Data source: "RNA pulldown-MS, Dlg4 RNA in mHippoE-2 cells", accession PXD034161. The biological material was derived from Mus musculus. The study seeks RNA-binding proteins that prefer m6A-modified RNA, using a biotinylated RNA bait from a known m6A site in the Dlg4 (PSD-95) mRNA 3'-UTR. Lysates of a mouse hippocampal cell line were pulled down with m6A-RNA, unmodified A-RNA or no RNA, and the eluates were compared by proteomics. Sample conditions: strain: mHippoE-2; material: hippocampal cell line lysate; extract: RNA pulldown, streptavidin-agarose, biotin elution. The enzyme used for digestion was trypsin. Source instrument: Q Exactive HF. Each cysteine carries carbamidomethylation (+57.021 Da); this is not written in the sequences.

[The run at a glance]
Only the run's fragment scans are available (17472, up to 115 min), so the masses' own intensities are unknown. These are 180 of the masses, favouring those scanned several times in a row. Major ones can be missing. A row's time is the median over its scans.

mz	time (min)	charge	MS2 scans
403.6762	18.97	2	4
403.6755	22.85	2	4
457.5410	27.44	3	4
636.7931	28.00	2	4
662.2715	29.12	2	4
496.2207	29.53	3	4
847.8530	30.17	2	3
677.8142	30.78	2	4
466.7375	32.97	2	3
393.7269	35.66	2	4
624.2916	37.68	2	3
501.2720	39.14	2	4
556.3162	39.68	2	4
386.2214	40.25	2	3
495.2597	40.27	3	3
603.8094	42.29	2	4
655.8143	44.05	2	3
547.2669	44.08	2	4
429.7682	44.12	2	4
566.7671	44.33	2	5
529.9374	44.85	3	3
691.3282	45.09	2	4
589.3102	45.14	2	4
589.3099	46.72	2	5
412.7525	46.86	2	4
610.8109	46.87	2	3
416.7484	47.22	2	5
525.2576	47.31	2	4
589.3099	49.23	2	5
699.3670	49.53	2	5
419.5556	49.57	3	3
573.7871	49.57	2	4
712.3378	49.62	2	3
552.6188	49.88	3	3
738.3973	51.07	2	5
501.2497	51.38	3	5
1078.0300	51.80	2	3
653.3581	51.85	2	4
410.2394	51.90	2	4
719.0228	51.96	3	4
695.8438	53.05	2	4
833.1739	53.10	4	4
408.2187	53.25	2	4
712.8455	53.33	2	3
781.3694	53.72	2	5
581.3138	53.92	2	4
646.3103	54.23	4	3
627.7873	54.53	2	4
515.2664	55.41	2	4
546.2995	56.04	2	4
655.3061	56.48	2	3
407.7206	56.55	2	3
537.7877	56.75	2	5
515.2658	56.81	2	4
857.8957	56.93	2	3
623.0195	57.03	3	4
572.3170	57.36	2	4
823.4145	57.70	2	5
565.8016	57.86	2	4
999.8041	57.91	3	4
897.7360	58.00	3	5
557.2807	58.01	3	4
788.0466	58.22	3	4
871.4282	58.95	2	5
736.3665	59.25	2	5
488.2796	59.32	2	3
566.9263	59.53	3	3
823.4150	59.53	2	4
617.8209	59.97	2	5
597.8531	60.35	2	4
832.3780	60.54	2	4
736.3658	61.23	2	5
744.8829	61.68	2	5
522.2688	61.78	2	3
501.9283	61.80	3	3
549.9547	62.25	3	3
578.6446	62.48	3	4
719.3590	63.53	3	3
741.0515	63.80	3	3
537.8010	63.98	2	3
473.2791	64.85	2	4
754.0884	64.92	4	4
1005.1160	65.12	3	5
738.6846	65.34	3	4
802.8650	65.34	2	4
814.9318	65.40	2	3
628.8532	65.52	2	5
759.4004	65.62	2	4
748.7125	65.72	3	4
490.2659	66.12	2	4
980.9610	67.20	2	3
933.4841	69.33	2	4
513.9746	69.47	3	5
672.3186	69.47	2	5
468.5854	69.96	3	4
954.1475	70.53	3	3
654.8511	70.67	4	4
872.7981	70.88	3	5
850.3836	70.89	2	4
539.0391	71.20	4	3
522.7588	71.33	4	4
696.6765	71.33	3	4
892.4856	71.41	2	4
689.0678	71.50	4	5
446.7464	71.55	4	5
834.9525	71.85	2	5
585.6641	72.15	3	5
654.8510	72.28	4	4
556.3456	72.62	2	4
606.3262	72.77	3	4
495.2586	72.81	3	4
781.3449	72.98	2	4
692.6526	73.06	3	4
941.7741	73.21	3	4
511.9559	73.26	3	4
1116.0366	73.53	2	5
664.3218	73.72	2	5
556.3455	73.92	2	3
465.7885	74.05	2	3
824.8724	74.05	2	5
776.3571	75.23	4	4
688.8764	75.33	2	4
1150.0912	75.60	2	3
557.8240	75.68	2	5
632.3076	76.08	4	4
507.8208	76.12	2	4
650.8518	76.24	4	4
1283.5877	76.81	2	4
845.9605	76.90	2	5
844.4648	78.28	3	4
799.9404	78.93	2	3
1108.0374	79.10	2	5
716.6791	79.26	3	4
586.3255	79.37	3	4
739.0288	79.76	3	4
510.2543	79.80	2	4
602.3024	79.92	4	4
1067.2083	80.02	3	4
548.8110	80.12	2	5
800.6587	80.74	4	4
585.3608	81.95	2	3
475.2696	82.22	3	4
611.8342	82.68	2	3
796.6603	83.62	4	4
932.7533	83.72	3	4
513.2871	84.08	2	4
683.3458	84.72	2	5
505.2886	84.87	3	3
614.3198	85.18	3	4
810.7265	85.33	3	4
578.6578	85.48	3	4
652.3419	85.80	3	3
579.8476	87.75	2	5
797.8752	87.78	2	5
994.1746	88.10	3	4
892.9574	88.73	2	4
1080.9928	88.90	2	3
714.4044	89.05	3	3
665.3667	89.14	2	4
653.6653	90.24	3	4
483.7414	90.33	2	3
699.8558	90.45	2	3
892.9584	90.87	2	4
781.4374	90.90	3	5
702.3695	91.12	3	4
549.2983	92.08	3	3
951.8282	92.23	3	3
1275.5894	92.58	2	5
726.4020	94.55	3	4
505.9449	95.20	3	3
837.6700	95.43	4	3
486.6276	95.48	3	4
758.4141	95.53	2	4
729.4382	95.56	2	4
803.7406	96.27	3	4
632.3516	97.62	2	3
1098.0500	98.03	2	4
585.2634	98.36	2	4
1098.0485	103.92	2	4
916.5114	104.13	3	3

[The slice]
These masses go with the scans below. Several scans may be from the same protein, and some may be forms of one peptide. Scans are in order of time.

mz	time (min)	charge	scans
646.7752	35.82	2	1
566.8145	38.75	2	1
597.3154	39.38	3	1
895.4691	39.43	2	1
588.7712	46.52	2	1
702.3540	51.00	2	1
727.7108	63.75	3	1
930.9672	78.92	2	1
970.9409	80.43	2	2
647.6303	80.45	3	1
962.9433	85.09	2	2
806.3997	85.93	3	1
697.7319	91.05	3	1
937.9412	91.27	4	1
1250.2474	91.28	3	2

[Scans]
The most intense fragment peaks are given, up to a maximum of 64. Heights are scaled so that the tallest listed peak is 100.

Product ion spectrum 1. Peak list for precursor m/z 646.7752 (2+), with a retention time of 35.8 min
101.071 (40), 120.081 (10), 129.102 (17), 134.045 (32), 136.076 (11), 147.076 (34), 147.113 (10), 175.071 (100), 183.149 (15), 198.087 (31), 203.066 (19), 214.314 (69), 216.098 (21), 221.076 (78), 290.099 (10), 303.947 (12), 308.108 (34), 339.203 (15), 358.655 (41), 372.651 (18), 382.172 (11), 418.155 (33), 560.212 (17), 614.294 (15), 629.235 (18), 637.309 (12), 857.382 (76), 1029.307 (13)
Labelled peaks: y1 = 134.045; y2 = 221.076; y3 = 308.108; b5 = 560.212; b8 = 857.382; y2-H2O = 203.066; y3-H2O = 290.099; y4-H2O = 418.155; b4-H2O = 382.172; b6-H2O = 629.235; int(SS-CO) = 147.076; int(SS) = 175.071; int(SQ-H2O) = 198.087; int(SQ) = 216.098; int(PIQ) = 339.203; Q immonium = 101.071
Suggested sequence: SPSQCSPIQSSD (confidence 90%)

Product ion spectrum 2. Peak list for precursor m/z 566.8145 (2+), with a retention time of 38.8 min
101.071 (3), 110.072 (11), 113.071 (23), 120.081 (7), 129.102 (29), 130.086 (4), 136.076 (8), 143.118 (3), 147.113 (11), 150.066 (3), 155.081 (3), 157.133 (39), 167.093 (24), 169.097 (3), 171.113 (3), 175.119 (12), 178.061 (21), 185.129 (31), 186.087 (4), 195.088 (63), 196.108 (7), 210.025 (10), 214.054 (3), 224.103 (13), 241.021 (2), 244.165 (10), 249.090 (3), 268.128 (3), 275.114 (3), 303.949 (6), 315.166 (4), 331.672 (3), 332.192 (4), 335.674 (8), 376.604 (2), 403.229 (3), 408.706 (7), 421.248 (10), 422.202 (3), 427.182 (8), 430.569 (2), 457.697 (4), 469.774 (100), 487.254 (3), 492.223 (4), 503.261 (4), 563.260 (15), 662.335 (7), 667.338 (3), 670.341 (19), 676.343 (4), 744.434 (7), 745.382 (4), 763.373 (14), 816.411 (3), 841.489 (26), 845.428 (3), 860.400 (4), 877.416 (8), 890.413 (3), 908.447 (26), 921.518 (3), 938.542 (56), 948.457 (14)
Labelled peaks: y1 = 175.119; y6 = 744.434; y7 = 841.489; y7 2+ = 421.248; y8 = 938.542; y8 2+ = 469.774; b2 = 195.088; y8-NH3 = 921.518; a2 = 167.093; Q immonium = 101.071; H immonium = 110.072
Suggested sequence: GHPPTQILNR (confidence 90%)

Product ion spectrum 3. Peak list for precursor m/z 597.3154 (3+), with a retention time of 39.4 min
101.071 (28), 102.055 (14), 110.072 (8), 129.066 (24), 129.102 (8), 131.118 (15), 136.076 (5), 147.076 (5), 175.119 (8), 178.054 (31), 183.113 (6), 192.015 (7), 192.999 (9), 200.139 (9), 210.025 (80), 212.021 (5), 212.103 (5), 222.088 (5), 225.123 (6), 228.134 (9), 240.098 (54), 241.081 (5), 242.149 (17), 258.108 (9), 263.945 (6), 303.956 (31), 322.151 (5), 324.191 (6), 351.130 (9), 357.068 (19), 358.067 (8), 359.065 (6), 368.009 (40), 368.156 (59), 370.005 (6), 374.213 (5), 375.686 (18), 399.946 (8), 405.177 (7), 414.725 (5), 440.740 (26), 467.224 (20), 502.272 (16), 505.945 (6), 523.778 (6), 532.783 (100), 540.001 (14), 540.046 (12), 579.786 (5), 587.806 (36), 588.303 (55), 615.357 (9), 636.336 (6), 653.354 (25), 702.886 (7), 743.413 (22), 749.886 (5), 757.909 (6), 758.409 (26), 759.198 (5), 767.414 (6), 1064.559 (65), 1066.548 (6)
Labelled peaks: y1 = 175.119; y3 = 374.213; y4 = 502.272; y5 = 615.357; y6 = 743.413; y7 2+ = 440.740; y9 = 1064.559; y9 2+ = 532.783; y11 2+ = 653.354; y12 2+ = 702.886; b2 = 258.108; y9-H2O 2+ = 523.778; y10-H2O 2+ = 587.806; y13-H2O 2+ = 757.909; y13-NH3 2+ = 758.409; b2-H2O = 240.098; b2-NH3 = 241.081; b3-H2O = 368.156; b4-H2O = 467.224; b10-NH3 2+ = 579.786; a1 = 102.055; int(QV-CO) = 200.139; int(QV) = 228.134; int(LQ) = 242.149; int(PSH) = 322.151; Q immonium = 101.071; H immonium = 110.072
Suggested sequence: EQQVLQPSHQIQAQR (confidence 99%)

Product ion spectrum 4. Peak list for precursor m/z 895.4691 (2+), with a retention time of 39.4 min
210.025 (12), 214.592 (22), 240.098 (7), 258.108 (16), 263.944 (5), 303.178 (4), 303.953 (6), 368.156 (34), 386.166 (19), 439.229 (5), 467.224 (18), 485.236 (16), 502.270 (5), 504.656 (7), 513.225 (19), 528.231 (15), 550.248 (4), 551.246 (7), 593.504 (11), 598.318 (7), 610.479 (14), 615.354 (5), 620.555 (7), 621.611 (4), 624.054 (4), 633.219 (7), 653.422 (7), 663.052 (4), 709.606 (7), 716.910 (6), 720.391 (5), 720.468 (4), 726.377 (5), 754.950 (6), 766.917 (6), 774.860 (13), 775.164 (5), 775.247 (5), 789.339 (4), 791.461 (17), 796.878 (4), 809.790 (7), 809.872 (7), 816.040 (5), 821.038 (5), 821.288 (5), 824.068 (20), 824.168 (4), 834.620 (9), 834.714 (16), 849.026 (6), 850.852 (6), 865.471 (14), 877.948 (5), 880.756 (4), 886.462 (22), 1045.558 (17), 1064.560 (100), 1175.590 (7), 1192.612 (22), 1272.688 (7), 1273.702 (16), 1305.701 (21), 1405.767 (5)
The same neutral mass as scan 3, in a different charge state and at about the same time. Shared peaks include scan 3's b2, y4, y5 and y9.
Labelled peaks: y2 = 303.178; y4 = 502.270; y5 = 615.354; y9 = 1064.560; y10 = 1192.612; y11 = 1305.701; y13 2+ = 766.917; b2 = 258.108; b3 = 386.166; b4 = 485.236; b5 = 598.318; b6 = 726.377; b10 = 1175.590; b2-H2O = 240.098; b3-H2O = 368.156; b4-H2O = 467.224; precursor-H2O 2+ = 886.462
Suggested sequence: EQQVLQPSHQIQAQR (confidence 99%)

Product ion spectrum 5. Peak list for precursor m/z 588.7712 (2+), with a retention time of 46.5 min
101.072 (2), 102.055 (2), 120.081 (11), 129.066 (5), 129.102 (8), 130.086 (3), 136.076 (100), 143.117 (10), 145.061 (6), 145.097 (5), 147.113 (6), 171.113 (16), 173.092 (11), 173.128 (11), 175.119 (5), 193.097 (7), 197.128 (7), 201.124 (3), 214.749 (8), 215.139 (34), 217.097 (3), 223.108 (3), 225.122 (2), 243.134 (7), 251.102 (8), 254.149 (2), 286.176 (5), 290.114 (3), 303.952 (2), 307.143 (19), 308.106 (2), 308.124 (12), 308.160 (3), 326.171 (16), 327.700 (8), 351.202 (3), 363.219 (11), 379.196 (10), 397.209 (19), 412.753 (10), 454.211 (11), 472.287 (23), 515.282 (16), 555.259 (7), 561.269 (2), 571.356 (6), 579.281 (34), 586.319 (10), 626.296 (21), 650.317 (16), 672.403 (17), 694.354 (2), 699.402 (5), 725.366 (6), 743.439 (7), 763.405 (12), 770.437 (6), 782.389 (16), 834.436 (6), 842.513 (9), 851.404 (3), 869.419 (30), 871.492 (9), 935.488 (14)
Labelled peaks: y1 = 147.113; y2 = 307.143; y3 = 454.211; y4 = 555.259; y5 = 626.296; y6 = 725.366; y7 = 782.389; y8 = 869.419; b2 = 145.061; b3 = 308.124; y1-H2O = 129.102; y1-NH3 = 130.086; y8-H2O = 851.404; b3-H2O = 290.114; F immonium = 120.081; Y immonium = 136.076
Suggested sequence: SGYSGVATFCK (confidence 99%)
Further peaks fit a co-eluting peptide: EITALAPSTM[Oxidation]K, charge 2, m/z 589.31; its peaks: b2 = 243.134; y5 = 579.281; y6 = 650.317; y7 = 763.405; y8 = 834.436; y9 = 935.488

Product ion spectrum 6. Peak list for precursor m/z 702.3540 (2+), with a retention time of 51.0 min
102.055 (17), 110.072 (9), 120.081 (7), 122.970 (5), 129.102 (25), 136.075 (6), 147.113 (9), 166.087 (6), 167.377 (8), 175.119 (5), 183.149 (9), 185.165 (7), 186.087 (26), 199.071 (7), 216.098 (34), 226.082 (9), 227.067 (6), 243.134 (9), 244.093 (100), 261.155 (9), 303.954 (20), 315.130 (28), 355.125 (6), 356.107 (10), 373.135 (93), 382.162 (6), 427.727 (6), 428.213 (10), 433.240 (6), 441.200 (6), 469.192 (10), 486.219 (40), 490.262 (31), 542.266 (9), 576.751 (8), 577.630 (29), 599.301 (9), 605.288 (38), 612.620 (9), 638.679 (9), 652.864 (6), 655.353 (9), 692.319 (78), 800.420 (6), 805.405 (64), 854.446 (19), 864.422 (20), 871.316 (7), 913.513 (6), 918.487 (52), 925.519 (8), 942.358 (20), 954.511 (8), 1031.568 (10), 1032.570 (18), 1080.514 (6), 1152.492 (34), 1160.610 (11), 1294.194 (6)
Labelled peaks: y1 = 147.113; y2 = 261.155; y4 = 433.240; y5 = 490.262; y6 = 605.288; y7 = 692.319; y8 = 805.405; y9 = 918.487; y10 = 1031.568; y11 = 1160.610; b2 = 244.093; b3 = 373.135; b4 = 486.219; b5 = 599.301; y1-H2O = 129.102; b2-H2O = 226.082; b2-NH3 = 227.067; b3-H2O = 355.125; b3-NH3 = 356.107; b4-NH3 = 469.192; a2 = 216.098; int(AN) = 186.087; int(EL) = 243.134; E immonium = 102.055
Suggested sequence: NEELLLSN[Deamidated]GTANK (confidence 99%)

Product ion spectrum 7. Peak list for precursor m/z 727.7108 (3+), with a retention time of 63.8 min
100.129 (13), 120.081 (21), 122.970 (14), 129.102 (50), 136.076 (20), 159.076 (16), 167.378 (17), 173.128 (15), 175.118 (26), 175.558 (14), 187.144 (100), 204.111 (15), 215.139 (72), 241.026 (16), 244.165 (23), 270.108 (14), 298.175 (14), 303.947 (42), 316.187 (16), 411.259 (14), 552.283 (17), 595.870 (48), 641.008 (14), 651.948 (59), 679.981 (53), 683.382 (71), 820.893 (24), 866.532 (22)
Labelled peaks: y1 = 175.118; y6 = 683.382; y10 2+ = 552.283; b2 = 215.139; b3 = 316.187; b3-H2O = 298.175; b4-H2O = 411.259; a2 = 187.144; int(DPG) = 270.108; Y immonium = 136.076
Suggested sequence: TLTLINVYCPHADPGKPER (confidence 90%)

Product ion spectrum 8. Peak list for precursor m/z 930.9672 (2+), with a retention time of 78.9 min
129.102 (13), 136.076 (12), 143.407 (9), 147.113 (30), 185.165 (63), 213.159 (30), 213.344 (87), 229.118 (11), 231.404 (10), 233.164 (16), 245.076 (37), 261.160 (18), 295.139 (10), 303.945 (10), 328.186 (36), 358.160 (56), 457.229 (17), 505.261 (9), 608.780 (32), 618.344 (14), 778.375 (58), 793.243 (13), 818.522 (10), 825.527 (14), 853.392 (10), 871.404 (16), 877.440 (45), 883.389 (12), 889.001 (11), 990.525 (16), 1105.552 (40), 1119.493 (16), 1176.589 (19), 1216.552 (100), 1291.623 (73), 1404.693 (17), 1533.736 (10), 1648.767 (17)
Labelled peaks: y1 = 147.113; y4 = 505.261; y5 = 618.344; y6 = 778.375; y7 = 877.440; y8 = 990.525; y9 = 1105.552; y10 = 1176.589; y11 = 1291.623; y12 = 1404.693; y13 = 1533.736; y14 = 1648.767; b2 = 213.159; b3 = 328.186; b4 = 457.229; b8 = 871.404; y1-H2O = 129.102; b8-H2O = 853.392; a2 = 185.165; int(LD) = 229.118; int(DE) = 245.076; int(LDE) = 358.160
Suggested sequence: VLDELDADIVCLQETK (confidence 99%)

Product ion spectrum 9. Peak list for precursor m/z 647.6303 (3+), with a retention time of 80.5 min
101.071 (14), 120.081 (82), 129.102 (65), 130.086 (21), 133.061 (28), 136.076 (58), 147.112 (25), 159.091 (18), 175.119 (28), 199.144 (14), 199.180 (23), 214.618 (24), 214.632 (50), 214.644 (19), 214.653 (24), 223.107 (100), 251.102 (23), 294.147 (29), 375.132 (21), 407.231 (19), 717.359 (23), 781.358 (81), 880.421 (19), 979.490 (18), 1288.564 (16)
Labelled peaks: y1 = 147.112; y2 = 294.147; y3 = 407.231; y6 = 781.358; y7 = 880.421; y8 = 979.490; b2 = 251.102; y1-H2O = 129.102; y1-NH3 = 130.086; y6-CH4SO = 717.359; a2 = 223.107; int(VV) = 199.144; int(VDC) = 375.132; Q immonium = 101.071; F immonium = 120.081; Y immonium = 136.076
Suggested sequence: SYFSQYGEVVDCVIM[Oxidation]K (confidence 90%)

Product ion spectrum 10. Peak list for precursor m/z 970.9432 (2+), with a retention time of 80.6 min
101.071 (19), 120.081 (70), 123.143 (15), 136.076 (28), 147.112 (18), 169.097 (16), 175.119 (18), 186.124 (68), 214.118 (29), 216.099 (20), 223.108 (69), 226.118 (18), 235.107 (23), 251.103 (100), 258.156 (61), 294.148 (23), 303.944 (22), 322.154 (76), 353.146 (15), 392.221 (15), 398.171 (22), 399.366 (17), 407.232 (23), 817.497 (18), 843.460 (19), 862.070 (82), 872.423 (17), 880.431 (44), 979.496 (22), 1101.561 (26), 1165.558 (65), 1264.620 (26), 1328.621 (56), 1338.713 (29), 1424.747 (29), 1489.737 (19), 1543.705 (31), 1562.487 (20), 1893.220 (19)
Same neutral mass as scan 9, in a different charge state and at about the same time. Shared peaks include that scan's b2, y1, y2, y3, y7 and y8.
Labelled peaks: y1 = 147.112; y2 = 294.148; y3 = 407.232; y7 = 880.431; y8 = 979.496; y10 = 1165.558; y11 = 1328.621; y13 = 1543.705; b2 = 251.103; b3 = 398.171; y10-CH4SO = 1101.561; y11-CH4SO = 1264.620; a2 = 223.108; int(SQ) = 216.099; int(FS) = 235.107; Q immonium = 101.071; F immonium = 120.081; Y immonium = 136.076
Suggested sequence: SYFSQYGEVVDCVIM[Oxidation]K (confidence 99%)

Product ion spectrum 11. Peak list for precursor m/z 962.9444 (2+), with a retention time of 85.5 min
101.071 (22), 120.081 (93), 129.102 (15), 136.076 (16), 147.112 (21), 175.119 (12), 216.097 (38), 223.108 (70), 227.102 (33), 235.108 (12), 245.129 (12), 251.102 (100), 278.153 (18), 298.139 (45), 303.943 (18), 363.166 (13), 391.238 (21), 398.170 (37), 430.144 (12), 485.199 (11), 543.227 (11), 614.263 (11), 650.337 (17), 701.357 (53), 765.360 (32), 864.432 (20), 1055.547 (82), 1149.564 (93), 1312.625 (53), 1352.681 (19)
Relative to scan 9, the neutral mass is about 15.99 Da lighter. The peaks in common include scan 9's b2 and y1. Moved by the same mass: scan 9's y2 to 278.153, y3 to 391.238, y6 to 765.360, y7 to 864.432.
Labelled peaks: y1 = 147.112; y2 = 278.153; y3 = 391.238; y5 = 650.337; y6 = 765.360; y7 = 864.432; y10 = 1149.564; y11 = 1312.625; b2 = 251.102; b3 = 398.170; b4 = 485.199; y1-H2O = 129.102; a2 = 223.108; int(SQ) = 216.097; int(FS) = 235.108; int(FSQ) = 363.166; Q immonium = 101.071; F immonium = 120.081; Y immonium = 136.076
Suggested sequence: SYFSQYGEVVDCVIMK (confidence 99%)

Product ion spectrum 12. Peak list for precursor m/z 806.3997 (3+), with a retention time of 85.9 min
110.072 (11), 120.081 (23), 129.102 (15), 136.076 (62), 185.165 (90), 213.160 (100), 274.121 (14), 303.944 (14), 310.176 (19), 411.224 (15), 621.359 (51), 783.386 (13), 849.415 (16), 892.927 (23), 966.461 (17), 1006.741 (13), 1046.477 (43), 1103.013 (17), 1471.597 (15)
Labelled peaks: y2 = 310.176; y3 = 411.224; y5 = 621.359; y14 2+ = 849.415; y15 2+ = 892.927; y16 2+ = 966.461; y17 2+ = 1046.477; y18 2+ = 1103.013; b2 = 213.160; y1-H2O = 129.102; y13-NH3 2+ = 783.386; a2 = 185.165; int(LC) = 274.121; H immonium = 110.072; F immonium = 120.081; Y immonium = 136.076
Suggested sequence: VLLCFSN[Deamidated]GNHYDIVYPITYK (confidence 65%) or VLLCFSNGN[Deamidated]HYDIVYPITYK (confidence 15%)

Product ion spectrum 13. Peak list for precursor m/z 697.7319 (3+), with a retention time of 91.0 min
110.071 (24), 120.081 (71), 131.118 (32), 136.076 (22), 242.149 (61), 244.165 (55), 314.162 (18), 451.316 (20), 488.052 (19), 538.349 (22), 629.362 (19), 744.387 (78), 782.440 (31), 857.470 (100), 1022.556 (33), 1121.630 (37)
Labelled peaks: y2 = 244.165; y6 = 629.362; y7 = 744.387; y8 = 857.470; b2 = 242.149; b9 = 1022.556; b10 = 1121.630; H immonium = 110.071
Suggested sequence: LQTTVHTLQVIIDGLSQPK (confidence 90%)

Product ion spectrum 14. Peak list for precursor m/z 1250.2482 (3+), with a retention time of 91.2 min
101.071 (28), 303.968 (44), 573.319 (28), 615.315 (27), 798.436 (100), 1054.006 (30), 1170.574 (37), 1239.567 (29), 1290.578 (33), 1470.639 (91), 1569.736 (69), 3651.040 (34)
Labelled peaks: y10 = 1239.567; y13 = 1470.639; y14 = 1569.736; b11 = 1170.574; int(PQFEI) = 615.315; Q immonium = 101.071
Suggested sequence: DGGVQPQFEIVPEDDPQNTIVGSSADACYEELLR (confidence 60%)

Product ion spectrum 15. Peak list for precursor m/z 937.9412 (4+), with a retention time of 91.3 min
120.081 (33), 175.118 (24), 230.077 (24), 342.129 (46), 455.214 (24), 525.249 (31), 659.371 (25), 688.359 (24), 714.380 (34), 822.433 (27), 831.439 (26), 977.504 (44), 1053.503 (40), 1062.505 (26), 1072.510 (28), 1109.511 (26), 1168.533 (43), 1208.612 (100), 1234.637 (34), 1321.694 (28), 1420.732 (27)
Labelled peaks: y1 = 175.118; y5 = 659.371; y6 = 822.433; y8 = 1053.503; y9 = 1168.533; b3 = 230.077; int(PED) = 342.129; int(PQFEIV) = 714.380; F immonium = 120.081
Suggested sequence: DGGVQPQFEIVPEDDPQNTIVGSSADACYEELLR (confidence 60%)

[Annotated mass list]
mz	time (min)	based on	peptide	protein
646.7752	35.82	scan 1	SPSQCSPIQSSD	Tbrg1
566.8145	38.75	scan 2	GHPPTQILNR	Otud4
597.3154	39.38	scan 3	EQQVLQPSHQIQAQR	Apex2
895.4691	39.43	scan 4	EQQVLQPSHQIQAQR	Apex2
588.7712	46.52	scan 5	SGYSGVATFCK	Apex2
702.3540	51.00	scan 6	NEELLLSN[Deamidated]GTANK	Celf2
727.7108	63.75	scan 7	TLTLINVYCPHADPGKPER	Apex2
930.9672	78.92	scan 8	VLDELDADIVCLQETK	Apex2
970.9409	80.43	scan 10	SYFSQYGEVVDCVIM[Oxidation]K	Dazap1
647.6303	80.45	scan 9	SYFSQYGEVVDCVIM[Oxidation]K	Dazap1
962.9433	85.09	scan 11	SYFSQYGEVVDCVIMK	Dazap1
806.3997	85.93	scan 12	VLLCFSN[Deamidated]GNHYDIVYPITYK (uncertain)	Otud4, if the peptide is right
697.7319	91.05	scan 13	LQTTVHTLQVIIDGLSQPK	Srbd1
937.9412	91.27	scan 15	DGGVQPQFEIVPEDDPQNTIVGSSADACYEELLR (uncertain)	Tbrg1, if the peptide is right
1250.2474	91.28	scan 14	DGGVQPQFEIVPEDDPQNTIVGSSADACYEELLR (uncertain)	Tbrg1, if the peptide is right

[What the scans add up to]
- Scans 3, 4, 5, 7 and 8: 4 peptides of DNA-(apurinic or apyrimidinic site) endonuclease 2 (Apex2, Q68G58). These scans cover residues 34-49, 76-86, 148-166 and 352-366 of its 516 residues.